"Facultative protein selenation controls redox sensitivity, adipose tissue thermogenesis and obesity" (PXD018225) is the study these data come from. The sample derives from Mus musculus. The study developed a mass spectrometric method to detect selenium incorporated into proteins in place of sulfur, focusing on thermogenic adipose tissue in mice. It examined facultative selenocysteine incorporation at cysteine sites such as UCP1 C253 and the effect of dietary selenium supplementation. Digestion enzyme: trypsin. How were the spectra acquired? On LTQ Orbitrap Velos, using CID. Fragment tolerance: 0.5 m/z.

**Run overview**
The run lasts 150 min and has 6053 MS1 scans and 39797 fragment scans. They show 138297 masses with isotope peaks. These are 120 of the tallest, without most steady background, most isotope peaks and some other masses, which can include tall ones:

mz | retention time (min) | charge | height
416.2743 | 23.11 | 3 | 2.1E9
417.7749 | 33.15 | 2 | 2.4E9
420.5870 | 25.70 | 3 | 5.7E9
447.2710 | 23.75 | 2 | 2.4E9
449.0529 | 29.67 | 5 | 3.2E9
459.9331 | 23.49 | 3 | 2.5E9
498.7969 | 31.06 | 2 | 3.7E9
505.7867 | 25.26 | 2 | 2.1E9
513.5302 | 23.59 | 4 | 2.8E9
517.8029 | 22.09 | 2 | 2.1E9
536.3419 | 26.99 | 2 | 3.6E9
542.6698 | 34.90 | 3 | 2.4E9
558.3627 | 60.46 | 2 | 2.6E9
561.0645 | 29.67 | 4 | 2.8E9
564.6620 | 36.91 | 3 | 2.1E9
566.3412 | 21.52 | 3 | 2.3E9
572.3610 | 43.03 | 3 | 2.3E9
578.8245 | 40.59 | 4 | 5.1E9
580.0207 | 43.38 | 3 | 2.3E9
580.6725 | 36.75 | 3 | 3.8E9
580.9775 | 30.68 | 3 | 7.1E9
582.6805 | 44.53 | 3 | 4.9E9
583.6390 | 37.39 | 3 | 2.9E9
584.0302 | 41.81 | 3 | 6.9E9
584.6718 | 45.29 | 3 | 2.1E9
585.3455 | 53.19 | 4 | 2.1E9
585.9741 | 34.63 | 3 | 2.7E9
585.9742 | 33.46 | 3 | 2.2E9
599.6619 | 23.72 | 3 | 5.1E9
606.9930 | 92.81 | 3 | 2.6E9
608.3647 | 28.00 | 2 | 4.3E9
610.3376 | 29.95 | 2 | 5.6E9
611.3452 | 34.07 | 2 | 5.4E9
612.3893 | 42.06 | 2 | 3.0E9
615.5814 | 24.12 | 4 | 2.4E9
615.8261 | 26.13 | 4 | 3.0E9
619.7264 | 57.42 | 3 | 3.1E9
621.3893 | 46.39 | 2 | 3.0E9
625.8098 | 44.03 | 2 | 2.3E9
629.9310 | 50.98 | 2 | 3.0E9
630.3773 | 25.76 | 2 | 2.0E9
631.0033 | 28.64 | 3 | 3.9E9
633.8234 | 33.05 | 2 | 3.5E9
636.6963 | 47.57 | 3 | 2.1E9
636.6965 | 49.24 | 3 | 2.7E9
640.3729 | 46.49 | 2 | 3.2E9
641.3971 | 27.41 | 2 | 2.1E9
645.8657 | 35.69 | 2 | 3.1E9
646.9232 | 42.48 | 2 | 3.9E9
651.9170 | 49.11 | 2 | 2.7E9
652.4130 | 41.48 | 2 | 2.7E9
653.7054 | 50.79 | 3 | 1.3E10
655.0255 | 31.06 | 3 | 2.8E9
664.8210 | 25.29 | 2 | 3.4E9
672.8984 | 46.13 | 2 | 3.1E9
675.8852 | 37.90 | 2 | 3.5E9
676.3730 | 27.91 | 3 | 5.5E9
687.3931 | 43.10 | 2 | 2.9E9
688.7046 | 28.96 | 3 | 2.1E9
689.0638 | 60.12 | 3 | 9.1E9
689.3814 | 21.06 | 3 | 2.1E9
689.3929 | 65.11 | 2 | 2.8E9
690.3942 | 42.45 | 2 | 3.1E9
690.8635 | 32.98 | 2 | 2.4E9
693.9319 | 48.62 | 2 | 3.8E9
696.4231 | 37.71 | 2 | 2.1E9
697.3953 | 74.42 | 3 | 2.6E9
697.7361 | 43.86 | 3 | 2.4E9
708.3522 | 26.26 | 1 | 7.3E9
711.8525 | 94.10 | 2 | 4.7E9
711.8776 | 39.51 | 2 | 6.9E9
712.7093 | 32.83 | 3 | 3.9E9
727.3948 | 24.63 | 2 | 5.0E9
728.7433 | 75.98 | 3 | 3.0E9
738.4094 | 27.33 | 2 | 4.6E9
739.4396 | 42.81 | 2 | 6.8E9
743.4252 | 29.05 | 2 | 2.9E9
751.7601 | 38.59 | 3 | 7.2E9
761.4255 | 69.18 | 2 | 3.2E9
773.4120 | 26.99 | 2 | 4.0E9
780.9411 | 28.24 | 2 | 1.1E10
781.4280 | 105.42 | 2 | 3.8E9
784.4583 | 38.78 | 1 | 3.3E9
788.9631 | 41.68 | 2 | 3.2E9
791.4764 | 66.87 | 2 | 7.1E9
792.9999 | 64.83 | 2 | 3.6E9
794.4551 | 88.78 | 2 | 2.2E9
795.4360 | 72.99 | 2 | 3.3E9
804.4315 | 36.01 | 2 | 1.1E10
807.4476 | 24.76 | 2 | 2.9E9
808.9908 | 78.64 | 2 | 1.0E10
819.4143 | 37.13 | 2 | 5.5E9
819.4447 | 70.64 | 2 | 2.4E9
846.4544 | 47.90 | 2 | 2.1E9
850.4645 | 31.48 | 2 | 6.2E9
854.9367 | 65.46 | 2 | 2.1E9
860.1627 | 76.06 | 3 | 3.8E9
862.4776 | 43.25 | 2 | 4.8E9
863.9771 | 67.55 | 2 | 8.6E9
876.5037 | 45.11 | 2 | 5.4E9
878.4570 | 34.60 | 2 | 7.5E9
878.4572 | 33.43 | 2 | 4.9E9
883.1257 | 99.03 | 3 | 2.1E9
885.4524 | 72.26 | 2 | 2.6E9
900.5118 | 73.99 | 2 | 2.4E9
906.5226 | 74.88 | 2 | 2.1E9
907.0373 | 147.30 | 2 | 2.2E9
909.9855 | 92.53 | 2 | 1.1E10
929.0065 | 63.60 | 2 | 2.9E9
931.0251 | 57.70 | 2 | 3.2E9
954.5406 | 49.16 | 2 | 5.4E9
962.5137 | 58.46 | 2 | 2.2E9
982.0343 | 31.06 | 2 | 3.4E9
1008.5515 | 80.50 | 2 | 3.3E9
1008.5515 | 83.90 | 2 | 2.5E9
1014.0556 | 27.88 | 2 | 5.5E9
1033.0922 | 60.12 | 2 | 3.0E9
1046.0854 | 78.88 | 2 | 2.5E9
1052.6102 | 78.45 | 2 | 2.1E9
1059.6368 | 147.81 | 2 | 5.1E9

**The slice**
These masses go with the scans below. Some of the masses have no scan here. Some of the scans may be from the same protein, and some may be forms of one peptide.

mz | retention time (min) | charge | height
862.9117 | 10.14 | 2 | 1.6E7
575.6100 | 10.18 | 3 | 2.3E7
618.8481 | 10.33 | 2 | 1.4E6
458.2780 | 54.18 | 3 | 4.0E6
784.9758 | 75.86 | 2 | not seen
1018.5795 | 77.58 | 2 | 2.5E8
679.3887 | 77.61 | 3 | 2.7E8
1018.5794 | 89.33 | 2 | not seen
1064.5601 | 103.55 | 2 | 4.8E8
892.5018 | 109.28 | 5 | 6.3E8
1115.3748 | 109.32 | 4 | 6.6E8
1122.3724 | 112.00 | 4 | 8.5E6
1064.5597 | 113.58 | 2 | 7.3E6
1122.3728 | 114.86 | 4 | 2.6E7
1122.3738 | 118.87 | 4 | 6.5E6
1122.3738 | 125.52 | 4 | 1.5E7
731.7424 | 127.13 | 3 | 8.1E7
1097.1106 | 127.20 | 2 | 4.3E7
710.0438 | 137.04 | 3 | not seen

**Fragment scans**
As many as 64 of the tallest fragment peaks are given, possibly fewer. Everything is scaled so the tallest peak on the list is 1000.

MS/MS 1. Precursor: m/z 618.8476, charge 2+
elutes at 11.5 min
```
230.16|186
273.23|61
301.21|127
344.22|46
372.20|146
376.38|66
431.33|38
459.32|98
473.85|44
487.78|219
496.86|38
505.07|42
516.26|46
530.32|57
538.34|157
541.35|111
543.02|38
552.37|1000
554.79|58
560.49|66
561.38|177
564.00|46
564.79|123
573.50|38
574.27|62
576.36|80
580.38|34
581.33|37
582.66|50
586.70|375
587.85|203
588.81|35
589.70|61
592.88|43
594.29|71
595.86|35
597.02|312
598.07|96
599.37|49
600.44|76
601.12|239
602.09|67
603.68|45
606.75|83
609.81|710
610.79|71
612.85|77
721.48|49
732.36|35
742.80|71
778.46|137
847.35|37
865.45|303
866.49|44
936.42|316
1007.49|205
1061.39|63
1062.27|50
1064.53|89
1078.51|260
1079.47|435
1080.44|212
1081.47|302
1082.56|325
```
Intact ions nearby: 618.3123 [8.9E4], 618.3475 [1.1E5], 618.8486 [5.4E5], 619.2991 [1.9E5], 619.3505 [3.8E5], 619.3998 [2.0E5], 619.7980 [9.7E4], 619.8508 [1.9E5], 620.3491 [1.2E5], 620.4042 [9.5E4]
Putative IDs: unidentified

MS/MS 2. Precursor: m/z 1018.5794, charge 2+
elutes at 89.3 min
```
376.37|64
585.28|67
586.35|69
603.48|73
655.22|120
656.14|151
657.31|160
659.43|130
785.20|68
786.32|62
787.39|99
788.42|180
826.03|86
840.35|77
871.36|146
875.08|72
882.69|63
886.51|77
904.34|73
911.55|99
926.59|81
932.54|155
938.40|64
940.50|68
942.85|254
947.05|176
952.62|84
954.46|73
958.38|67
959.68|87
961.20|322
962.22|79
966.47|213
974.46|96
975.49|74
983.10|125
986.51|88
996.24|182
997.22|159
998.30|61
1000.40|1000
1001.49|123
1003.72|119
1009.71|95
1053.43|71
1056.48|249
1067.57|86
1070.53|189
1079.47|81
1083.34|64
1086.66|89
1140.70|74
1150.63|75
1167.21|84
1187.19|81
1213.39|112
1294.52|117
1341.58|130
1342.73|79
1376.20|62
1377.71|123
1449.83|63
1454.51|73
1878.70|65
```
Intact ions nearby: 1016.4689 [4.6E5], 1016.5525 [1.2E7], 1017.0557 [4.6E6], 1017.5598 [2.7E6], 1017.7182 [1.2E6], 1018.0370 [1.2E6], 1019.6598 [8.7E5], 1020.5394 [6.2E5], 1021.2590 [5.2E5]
Putative IDs:
1. [TMT6plex]-SINDNIAIFTDVQK[TMT6plex]	0.90
Source protein: Cytoskeleton-associated protein 4 (Ckap4, Q8BMK4)
Assigned peaks: 376.37 (y1+), 585.28 (y3-H2O+), 586.35 (y3-NH3+), 603.48 (y3+), 659.43 (b4+), 886.51 (b6+), 940.50 (b7-NH3+), 966.47 (y6+), 1009.71 (p-H2O++), 1053.43 (b8-NH3+), 1070.53 (b8+), 1079.47 (y7+), 1150.63 (y8+), 1377.71 (y10+)

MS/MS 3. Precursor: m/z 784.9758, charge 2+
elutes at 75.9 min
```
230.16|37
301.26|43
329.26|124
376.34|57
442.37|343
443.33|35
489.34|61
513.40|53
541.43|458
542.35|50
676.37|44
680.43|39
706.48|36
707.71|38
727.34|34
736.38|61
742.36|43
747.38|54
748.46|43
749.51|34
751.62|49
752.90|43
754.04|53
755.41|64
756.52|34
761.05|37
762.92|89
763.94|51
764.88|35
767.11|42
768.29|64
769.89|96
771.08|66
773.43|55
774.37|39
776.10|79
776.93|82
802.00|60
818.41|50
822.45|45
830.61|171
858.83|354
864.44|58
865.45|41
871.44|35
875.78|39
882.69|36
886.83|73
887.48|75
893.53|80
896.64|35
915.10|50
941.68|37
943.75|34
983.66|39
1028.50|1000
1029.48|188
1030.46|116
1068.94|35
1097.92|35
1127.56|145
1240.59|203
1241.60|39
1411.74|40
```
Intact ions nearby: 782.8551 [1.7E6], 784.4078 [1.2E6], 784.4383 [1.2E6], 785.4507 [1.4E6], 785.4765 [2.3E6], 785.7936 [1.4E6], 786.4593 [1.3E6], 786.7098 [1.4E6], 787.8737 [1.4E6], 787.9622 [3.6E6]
Putative IDs:
1. [TMT6plex]-VLVPLAAPSMSVR	0.99
Source protein: Protein capicua homolog (Cic, Q924A2)
Assigned peaks: 301.26 (a1+), 329.26 (b1+), 442.37 (b2+), 443.33 (b2+ iso1), 513.40 (a3+), 541.43 (b3+), 542.35 (b3+ iso1), 676.37 (y6+), 747.38 (y7+), 751.62 (b5+), 776.10 (p-H2O++), 776.93 (p-NH3++), 818.41 (y8+), 822.45 (b6+), 893.53 (b7+), 1028.50 (y10+), 1029.48 (y10+ iso1), 1127.56 (y11+), 1240.59 (y12+), 1241.60 (y12+ iso1)

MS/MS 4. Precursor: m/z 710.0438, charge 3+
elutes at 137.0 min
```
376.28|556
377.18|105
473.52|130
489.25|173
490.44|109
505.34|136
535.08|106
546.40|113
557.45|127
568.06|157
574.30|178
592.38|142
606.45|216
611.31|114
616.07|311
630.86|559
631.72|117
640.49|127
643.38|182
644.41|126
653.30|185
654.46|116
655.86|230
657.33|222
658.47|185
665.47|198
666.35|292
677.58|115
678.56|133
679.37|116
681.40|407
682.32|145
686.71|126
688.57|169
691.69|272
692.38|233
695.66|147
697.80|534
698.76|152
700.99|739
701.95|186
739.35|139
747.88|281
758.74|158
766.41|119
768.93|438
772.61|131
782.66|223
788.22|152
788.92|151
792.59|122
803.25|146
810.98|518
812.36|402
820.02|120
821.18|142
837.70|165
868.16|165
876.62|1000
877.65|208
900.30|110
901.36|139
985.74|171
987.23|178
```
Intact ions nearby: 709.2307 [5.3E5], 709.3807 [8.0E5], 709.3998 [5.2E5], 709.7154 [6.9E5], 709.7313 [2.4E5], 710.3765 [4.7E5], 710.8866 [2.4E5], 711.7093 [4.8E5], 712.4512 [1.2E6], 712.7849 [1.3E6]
Putative IDs:
1. [TMT6plex]-C[Nethylmaleimide]EFQDAYVLLSEK[TMT6plex]	0.90
Source protein: 60 kDa heat shock protein, mitochondrial (Hspd1, P63038)
Assigned peaks: 376.28 (y1+), 377.18 (y1+ iso1), 505.34 (y2+), 592.38 (y3+), 606.45 (b7++), 655.86 (b8++), 697.80 (y10++), 768.93 (b10++), 812.36 (b11++)

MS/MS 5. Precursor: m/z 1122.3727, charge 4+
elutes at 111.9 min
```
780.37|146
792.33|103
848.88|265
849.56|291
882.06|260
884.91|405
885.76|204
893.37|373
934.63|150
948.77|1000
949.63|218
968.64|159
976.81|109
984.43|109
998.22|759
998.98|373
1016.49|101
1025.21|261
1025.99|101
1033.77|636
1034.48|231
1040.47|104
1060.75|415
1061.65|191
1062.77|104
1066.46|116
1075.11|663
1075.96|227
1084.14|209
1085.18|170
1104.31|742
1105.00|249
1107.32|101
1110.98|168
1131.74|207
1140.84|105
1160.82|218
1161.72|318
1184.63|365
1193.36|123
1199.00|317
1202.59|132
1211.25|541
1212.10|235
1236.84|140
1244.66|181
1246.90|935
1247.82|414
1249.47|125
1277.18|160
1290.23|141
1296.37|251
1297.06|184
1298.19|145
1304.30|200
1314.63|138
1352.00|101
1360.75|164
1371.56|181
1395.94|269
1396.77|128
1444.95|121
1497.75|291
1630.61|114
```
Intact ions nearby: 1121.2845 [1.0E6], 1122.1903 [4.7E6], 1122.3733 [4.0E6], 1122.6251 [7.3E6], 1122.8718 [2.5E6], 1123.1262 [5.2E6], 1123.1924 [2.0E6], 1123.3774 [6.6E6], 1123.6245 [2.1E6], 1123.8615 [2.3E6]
Putative IDs: no confident match

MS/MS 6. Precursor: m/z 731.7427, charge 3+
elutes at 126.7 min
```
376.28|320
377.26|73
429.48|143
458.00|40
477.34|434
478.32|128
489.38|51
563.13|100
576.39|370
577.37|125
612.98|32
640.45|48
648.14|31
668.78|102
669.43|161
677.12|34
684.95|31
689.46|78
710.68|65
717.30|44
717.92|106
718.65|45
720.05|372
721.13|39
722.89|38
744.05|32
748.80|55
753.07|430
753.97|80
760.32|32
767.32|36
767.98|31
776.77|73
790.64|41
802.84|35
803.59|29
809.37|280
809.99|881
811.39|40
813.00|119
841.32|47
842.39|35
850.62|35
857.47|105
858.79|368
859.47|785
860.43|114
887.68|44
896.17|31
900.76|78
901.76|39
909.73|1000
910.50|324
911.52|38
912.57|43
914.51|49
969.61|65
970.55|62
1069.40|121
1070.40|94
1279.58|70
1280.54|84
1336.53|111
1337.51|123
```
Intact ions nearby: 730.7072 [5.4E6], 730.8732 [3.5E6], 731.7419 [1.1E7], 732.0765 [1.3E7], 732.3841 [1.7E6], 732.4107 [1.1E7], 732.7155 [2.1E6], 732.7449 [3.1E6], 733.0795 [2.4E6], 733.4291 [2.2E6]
Putative IDs:
1. [TMT6plex]-TFDTFC[Nethylmaleimide]PLGPALVTK[TMT6plex]	0.99
Source protein: Oxaloacetate tautomerase Fahd2a, mitochondrial (Fahd2a, Q3TC72)
Assigned peaks: 376.28 (y1+), 377.26 (y1+ iso1), 429.48 (y6++), 458.00 (y7++), 477.34 (y2+), 563.13 (y9++), 576.39 (y3+), 577.37 (y3+ iso1), 640.45 (b8++), 668.78 (b9++), 677.12 (y10++), 689.46 (y4+), 717.30 (b10++), 753.07 (b11++), 809.37 (b12++), 841.32 (b5+), 857.47 (y6+), 858.79 (y13++ or b13++), 909.73 (b14++), 914.51 (y7+), 1069.40 (b6+), 1070.40 (b6+ iso1), 1279.58 (b8+), 1336.53 (b9+)

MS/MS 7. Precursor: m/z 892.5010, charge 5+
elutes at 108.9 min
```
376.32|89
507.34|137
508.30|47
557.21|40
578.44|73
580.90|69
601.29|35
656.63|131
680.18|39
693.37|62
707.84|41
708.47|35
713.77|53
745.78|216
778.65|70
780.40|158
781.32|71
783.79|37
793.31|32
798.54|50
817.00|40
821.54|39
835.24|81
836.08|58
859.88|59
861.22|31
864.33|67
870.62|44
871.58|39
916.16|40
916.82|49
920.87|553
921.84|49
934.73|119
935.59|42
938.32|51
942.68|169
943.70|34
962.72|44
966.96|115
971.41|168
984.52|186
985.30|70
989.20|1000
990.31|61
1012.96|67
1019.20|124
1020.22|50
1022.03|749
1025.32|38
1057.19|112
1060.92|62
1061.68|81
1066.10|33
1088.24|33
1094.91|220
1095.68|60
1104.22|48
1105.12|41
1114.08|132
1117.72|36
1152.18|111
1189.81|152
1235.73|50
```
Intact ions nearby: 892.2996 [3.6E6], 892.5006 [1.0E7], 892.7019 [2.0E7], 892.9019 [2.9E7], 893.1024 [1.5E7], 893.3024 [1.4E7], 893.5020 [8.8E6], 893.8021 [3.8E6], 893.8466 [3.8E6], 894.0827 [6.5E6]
Putative IDs:
1. [TMT6plex]-QSK[TMT6plex]PVTTPEEIAQVATISANGDK[TMT6plex]DIGNIISDAMK[TMT6plex]	0.99
Source protein: 60 kDa heat shock protein, mitochondrial (Hspd1, P63038)
Assigned peaks: 376.32 (y1+), 507.34 (y2+), 508.30 (y2+ iso1), 578.44 (y3+), 693.37 (y4+), 780.40 (y5+), 781.32 (y5+ iso1), 835.24 (b11++), 934.73 (b13++), 984.52 (b14++), 1057.19 (b24+++), 1094.91 (b25+++), 1104.22 (y17++), 1114.08 (b26+++)

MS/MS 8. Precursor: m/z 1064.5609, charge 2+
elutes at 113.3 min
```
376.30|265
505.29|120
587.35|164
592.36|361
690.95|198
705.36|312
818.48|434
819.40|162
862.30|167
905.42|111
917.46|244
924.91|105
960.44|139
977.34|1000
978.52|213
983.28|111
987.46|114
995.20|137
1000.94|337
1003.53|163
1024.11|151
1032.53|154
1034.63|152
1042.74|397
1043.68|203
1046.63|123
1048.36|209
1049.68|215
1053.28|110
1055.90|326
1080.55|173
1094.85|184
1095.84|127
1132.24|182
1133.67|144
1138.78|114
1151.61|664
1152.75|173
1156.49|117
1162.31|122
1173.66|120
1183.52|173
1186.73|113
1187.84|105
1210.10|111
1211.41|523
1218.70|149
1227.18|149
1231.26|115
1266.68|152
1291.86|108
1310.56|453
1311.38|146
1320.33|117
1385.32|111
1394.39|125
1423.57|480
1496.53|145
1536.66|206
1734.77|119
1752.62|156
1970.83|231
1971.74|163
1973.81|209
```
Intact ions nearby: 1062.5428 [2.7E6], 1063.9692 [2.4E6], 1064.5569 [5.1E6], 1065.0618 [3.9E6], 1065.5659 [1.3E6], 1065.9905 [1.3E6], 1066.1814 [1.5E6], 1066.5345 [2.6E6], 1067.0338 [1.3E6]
Same neutral mass as scan 4, in a different charge state, but 24 min earlier. The peaks in common include that scan's y1+, y2+ and y3+.
Putative IDs:
1. [TMT6plex]-C[Nethylmaleimide]EFQDAYVLLSEK[TMT6plex]	0.99
Source protein: 60 kDa heat shock protein, mitochondrial (Hspd1, P63038)
Assigned peaks: 376.30 (y1+), 505.29 (y2+), 592.36 (y3+), 705.36 (y4+), 818.48 (y5+), 819.40 (y5+ iso1), 862.30 (b4+), 917.46 (y6+), 960.44 (b5-NH3+), 977.34 (b5+), 978.52 (b5+ iso1), 1048.36 (b6+), 1055.90 (p-H2O++), 1080.55 (y7+), 1133.67 (y8-H2O+), 1151.61 (y8+), 1152.75 (y8+ iso1), 1211.41 (b7+), 1266.68 (y9+), 1310.56 (b8+), 1311.38 (b8+ iso1), 1423.57 (b9+), 1536.66 (b10+), 1734.77 (b12-H2O+), 1752.62 (b12+)

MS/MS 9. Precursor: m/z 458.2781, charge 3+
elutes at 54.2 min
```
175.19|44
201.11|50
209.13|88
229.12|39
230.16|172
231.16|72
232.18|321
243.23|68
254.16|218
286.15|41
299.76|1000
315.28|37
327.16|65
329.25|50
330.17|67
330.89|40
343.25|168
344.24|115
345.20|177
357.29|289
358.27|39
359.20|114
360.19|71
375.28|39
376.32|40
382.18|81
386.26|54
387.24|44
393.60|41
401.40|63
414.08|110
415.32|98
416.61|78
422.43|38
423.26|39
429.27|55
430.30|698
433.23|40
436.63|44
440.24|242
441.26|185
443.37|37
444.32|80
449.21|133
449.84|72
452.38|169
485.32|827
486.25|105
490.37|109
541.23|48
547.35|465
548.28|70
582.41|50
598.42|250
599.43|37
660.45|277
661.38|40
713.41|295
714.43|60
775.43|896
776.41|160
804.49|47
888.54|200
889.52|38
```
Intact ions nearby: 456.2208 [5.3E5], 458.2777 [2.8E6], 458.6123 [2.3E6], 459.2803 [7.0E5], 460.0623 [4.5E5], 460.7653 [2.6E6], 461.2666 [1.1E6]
Putative IDs:
1. [TMT6plex]-AALLDPFAAVR	0.98
Source protein: Dynein axonemal assembly factor 5 (Dnaaf5, B9EJR8)
Assigned peaks: 175.19 (y1+), 299.76 (b4++), 330.89 (y6++), 345.20 (y3+), 357.29 (b5++), 452.38 (p-H2O+++), 485.32 (b3+), 486.25 (b3+ iso1), 598.42 (b4+), 599.43 (b4+ iso1), 660.45 (y6+), 661.38 (y6+ iso1), 713.41 (b5+), 714.43 (b5+ iso1), 775.43 (y7+), 776.41 (y7+ iso1), 888.54 (y8+), 889.52 (y8+ iso1)

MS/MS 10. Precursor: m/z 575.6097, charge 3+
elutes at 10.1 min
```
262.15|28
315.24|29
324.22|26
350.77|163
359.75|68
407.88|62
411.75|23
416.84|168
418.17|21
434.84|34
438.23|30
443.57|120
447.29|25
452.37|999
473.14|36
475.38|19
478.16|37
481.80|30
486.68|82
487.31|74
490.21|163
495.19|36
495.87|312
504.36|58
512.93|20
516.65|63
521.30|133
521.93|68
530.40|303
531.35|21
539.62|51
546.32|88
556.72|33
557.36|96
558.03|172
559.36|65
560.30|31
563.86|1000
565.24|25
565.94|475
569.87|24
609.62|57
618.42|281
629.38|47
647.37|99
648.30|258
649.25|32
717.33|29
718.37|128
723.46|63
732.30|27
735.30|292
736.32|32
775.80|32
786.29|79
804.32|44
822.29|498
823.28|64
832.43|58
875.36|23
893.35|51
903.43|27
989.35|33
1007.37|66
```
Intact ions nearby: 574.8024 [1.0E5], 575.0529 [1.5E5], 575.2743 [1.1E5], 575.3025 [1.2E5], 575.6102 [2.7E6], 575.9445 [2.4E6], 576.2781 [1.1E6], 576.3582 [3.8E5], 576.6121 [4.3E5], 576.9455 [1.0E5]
Putative IDs:
1. [TMT6plex]-SSAATANASSASC[Nethylmaleimide]SR	0.99
Source protein: Cytoskeleton-associated protein 4 (Ckap4, Q8BMK4)
Assigned peaks: 262.15 (y2+), 411.75 (y7++), 416.84 (b7++), 452.37 (b8++), 473.14 (y3-NH3+), 475.38 (b3+), 486.68 (b9-H2O++), 490.21 (y3+), 495.87 (b9++), 504.36 (y9++), 530.40 (b10-H2O++), 546.32 (b4+), 565.94 (b11-H2O++), 618.42 (b12++), 629.38 (b5-H2O+), 647.37 (b5+), 648.30 (y5+), 649.25 (y5+ iso1), 717.33 (y6-H2O+), 718.37 (b6+), 732.30 (b13++), 735.30 (y6+), 736.32 (y6+ iso1), 775.80 (b14++), 822.29 (y7+), 823.28 (y7+ iso1), 832.43 (b7+), 893.35 (y8+), 903.43 (b8+), 1007.37 (y9+)

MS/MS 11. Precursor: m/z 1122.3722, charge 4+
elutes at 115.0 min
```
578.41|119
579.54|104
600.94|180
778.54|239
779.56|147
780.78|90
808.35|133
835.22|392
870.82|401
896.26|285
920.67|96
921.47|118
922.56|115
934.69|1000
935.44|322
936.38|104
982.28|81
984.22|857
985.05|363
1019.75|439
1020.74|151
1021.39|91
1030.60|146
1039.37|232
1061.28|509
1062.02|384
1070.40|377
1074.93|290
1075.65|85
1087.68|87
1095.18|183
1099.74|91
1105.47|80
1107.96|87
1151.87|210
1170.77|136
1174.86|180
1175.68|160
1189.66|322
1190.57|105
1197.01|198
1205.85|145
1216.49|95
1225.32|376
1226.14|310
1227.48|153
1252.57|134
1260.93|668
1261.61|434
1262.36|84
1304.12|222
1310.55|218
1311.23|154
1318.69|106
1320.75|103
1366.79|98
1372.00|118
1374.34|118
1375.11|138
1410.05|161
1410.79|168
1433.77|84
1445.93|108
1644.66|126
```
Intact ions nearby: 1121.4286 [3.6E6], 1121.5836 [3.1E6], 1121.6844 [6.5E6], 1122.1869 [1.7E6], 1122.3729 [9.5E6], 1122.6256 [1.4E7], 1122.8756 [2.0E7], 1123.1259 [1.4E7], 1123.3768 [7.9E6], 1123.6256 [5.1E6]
Relative to scan 7, this peptide measures about 27.99 Da heavier. The peaks in common include scan 7's b11++, b13++, b14++ and y3+. Shifted by that mass: that scan's y5+ to 808.35.
Putative IDs:
1. [TMT6plex]-QSK[TMT6plex]PVTTPEEIAQVATISANGDK[TMT6plex]DIGNIIS[Formyl]DAMK[TMT6plex]	0.85
2. something unlisted	0.15
Source protein: 60 kDa heat shock protein, mitochondrial (Hspd1, P63038)
Assigned peaks: 578.41 (y3+), 600.94 (b7++), 778.54 (b10++), 808.35 (y5+), 835.22 (b11++), 870.82 (b12++), 896.26 (y12++), 921.47 (y6+), 934.69 (b13++), 982.28 (y14++), 984.22 (b14++), 1019.75 (b15++), 1070.40 (b16++), 1099.74 (b6+), 1151.87 (b27+++), 1174.86 (y18++), 1189.66 (b28+++), 1205.85 (b19++ or y9+), 1225.32 (y19++), 1260.93 (y20++), 1310.55 (y21++), 1318.69 (y10+), 1374.34 (y22++), 1410.05 (y23++), 1433.77 (y11+)

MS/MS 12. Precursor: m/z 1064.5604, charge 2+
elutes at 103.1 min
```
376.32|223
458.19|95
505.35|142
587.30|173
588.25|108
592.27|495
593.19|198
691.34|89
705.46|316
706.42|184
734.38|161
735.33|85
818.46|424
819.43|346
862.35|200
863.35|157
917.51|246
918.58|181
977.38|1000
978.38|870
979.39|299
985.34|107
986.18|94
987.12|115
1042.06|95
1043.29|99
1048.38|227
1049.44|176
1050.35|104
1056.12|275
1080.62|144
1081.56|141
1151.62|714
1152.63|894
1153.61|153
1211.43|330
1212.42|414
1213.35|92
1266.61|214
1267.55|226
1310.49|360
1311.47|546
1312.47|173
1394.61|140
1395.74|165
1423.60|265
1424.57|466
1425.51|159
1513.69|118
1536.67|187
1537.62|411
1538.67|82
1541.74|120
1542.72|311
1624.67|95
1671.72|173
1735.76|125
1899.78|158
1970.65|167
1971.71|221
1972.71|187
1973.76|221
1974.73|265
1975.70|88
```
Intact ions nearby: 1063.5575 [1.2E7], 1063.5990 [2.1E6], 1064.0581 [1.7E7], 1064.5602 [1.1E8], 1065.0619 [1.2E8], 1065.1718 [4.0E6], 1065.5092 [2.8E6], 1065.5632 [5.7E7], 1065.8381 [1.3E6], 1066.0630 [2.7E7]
Same precursor as scan 8, but 10 min earlier. The peaks in common include scan 8's y2+, y3+, y4+, y5+, y6+, y7+, y8+ and y9+.
Putative IDs:
1. [TMT6plex]-C[Nethylmaleimide]EFQDAYVLLSEK[TMT6plex]	0.99
Source protein: 60 kDa heat shock protein, mitochondrial (Hspd1, P63038)
Assigned peaks: 376.32 (y1+), 458.19 (b1+), 505.35 (y2+), 587.30 (b2+), 592.27 (y3+), 593.19 (y3+ iso1), 705.46 (y4+), 706.42 (y4+ iso1), 734.38 (b3+), 735.33 (b3+ iso1), 818.46 (y5+), 862.35 (b4+), 917.51 (y6+), 918.58 (y6+ iso1), 977.38 (b5+), 1048.38 (b6+), 1049.44 (b6+ iso1), 1080.62 (y7+), 1151.62 (y8+), 1211.43 (b7+), 1266.61 (y9+), 1310.49 (b8+), 1394.61 (y10+), 1423.60 (b9+), 1536.67 (b10+), 1541.74 (y11+), 1735.76 (b12-NH3+)

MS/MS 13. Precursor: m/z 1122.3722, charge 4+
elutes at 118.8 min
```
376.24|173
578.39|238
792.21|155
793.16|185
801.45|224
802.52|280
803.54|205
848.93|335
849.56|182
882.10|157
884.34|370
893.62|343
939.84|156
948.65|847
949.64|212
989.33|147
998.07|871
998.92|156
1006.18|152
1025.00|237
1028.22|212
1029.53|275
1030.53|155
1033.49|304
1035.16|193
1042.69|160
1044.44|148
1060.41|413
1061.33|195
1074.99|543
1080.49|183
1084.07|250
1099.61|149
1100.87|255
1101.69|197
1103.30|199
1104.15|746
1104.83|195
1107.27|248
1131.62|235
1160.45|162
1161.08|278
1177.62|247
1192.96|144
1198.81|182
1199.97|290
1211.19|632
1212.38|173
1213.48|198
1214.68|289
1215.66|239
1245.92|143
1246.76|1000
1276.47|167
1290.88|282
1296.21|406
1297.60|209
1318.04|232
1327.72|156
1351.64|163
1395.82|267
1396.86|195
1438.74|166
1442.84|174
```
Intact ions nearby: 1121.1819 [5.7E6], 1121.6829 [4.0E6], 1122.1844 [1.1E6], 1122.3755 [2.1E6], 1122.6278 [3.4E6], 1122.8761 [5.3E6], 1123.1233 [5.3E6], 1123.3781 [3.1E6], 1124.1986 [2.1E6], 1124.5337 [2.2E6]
Putative IDs: not identified

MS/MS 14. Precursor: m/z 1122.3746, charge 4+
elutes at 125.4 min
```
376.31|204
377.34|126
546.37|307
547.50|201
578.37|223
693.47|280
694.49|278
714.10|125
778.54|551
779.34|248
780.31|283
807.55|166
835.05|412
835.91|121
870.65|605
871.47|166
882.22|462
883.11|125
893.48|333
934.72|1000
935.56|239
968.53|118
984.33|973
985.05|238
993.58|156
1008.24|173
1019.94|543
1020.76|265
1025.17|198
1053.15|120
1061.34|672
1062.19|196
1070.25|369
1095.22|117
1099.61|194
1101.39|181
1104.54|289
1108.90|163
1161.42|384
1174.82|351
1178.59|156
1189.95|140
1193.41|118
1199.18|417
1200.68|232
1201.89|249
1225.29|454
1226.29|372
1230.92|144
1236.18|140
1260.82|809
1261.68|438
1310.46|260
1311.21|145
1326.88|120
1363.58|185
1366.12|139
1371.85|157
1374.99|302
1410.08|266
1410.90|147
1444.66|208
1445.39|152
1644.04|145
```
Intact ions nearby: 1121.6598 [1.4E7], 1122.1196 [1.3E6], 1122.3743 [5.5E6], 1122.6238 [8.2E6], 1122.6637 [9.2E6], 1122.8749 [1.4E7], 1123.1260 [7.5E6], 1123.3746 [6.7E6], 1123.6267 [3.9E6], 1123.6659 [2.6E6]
Same precursor as scan 11, but 10 min later. A modification may sit on another residue here, which would move the fragments between the two sites. Recurring here: that scan's b15++, b16++, y3+, y18++, y19++, y20++, y21++ and y23++.
Putative IDs:
1. [TMT6plex]-QSK[TMT6plex]PVTTPEEIAQVATIS[Formyl]ANGDK[TMT6plex]DIGNIISDAMK[TMT6plex]	0.70
2. [TMT6plex]-QSK[TMT6plex]PVTTPEEIAQVAT[Formyl]ISANGDK[TMT6plex]DIGNIISDAMK[TMT6plex]	0.10
3. something unlisted	0.20
Source protein: 60 kDa heat shock protein, mitochondrial (Hspd1, P63038), if the peptide is right
Assigned peaks under the best match: 376.31 (y1+), 578.37 (y3+), 693.47 (y4+), 714.10 (b9++), 778.54 (b10++), 780.31 (y5+), 835.05 (b11++), 870.65 (b12++), 882.22 (y12++), 893.48 (y6+), 934.72 (b13++), 984.33 (b14++), 1019.94 (b15++), 1025.17 (y15++), 1070.25 (b16++), 1099.61 (b6+), 1174.82 (y18++), 1200.68 (b7+), 1225.29 (y19++), 1260.82 (y20++), 1310.46 (y21++), 1410.08 (y23++), 1644.04 (y27++)

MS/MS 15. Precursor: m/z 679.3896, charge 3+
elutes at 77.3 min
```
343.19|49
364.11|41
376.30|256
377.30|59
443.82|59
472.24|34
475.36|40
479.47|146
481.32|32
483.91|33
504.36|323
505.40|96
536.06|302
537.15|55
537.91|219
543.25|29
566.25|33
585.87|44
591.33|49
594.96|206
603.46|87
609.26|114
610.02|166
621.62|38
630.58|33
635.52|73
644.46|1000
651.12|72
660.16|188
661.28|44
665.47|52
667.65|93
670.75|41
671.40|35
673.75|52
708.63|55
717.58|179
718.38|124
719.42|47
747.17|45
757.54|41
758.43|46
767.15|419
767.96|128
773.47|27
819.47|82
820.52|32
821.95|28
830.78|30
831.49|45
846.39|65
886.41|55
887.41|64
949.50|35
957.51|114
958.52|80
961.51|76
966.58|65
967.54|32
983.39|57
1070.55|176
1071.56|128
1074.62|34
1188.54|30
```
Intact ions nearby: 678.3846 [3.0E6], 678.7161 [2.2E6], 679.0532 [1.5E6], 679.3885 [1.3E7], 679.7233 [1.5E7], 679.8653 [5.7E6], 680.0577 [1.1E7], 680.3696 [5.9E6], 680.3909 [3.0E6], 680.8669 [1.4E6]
Same neutral mass as scan 2, at another charge, but 12 min earlier. Recurring here: that scan's b6+, b8+, y1+, y3+ and y6+.
Putative IDs:
1. [TMT6plex]-SINDNIAIFTDVQK[TMT6plex]	0.99
Source protein: Cytoskeleton-associated protein 4 (Ckap4, Q8BMK4)
Assigned peaks: 376.30 (y1+), 377.30 (y1+ iso1), 479.47 (b7++), 504.36 (y2+), 505.40 (y2+ iso1), 536.06 (b8++), 603.46 (y3+), 609.26 (b9++), 660.16 (b10++), 717.58 (b11++), 718.38 (y4+), 719.42 (y4+ iso1), 767.15 (b12++), 773.47 (b5+), 819.47 (y5+), 820.52 (y5+ iso1), 886.41 (b6+), 949.50 (y6-NH3+), 957.51 (b7+), 958.52 (b7+ iso1), 966.58 (y6+), 967.54 (y6+ iso1), 1070.55 (b8+), 1071.56 (b8+ iso1)

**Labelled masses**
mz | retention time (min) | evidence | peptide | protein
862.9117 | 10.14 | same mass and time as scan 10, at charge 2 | [TMT6plex]-SSAATANASSASC[Nethylmaleimide]SR | Ckap4
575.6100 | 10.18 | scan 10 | [TMT6plex]-SSAATANASSASC[Nethylmaleimide]SR | Ckap4
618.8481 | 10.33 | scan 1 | unassigned | -
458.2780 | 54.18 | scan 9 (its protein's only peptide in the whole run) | [TMT6plex]-AALLDPFAAVR | Dnaaf5 (rests on one peptide)
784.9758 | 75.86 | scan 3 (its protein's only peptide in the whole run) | [TMT6plex]-VLVPLAAPSMSVR | Cic (rests on one peptide)
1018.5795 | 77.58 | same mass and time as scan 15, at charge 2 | [TMT6plex]-SINDNIAIFTDVQK[TMT6plex] | Ckap4
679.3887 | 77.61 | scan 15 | [TMT6plex]-SINDNIAIFTDVQK[TMT6plex] | Ckap4
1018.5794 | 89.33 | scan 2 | [TMT6plex]-SINDNIAIFTDVQK[TMT6plex] | Ckap4
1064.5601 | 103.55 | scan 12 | [TMT6plex]-C[Nethylmaleimide]EFQDAYVLLSEK[TMT6plex] | Hspd1
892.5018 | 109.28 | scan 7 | [TMT6plex]-QSK[TMT6plex]PVTTPEEIAQVATISANGDK[TMT6plex]DIGNIISDAMK[TMT6plex] | Hspd1
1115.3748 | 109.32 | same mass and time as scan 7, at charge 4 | [TMT6plex]-QSK[TMT6plex]PVTTPEEIAQVATISANGDK[TMT6plex]DIGNIISDAMK[TMT6plex] | Hspd1
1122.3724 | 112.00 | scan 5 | unassigned | -
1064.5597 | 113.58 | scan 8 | [TMT6plex]-C[Nethylmaleimide]EFQDAYVLLSEK[TMT6plex] | Hspd1
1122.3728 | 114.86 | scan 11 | [TMT6plex]-QSK[TMT6plex]PVTTPEEIAQVATISANGDK[TMT6plex]DIGNIIS[Formyl]DAMK[TMT6plex] | Hspd1
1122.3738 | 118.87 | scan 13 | unassigned | -
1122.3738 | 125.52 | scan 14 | [TMT6plex]-QSK[TMT6plex]PVTTPEEIAQVATIS[Formyl]ANGDK[TMT6plex]DIGNIISDAMK[TMT6plex] (uncertain) | Hspd1, if the peptide is right
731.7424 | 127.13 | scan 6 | [TMT6plex]-TFDTFC[Nethylmaleimide]PLGPALVTK[TMT6plex] | Fahd2a
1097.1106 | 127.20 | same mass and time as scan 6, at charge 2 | [TMT6plex]-TFDTFC[Nethylmaleimide]PLGPALVTK[TMT6plex] | Fahd2a
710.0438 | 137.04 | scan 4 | [TMT6plex]-C[Nethylmaleimide]EFQDAYVLLSEK[TMT6plex] | Hspd1

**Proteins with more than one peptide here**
- Scans 2, 10 and 15: 2 peptides of Cytoskeleton-associated protein 4 (Ckap4, Q8BMK4). These scans cover residues 67-81 and 226-239 of its 575 residues.
- Scans 4, 7, 8, 11 and 12: 2 peptides of 60 kDa heat shock protein, mitochondrial (Hspd1, P63038). These scans cover residues 158-191 and 237-249 of its 573 residues. Scan 14 may belong here too.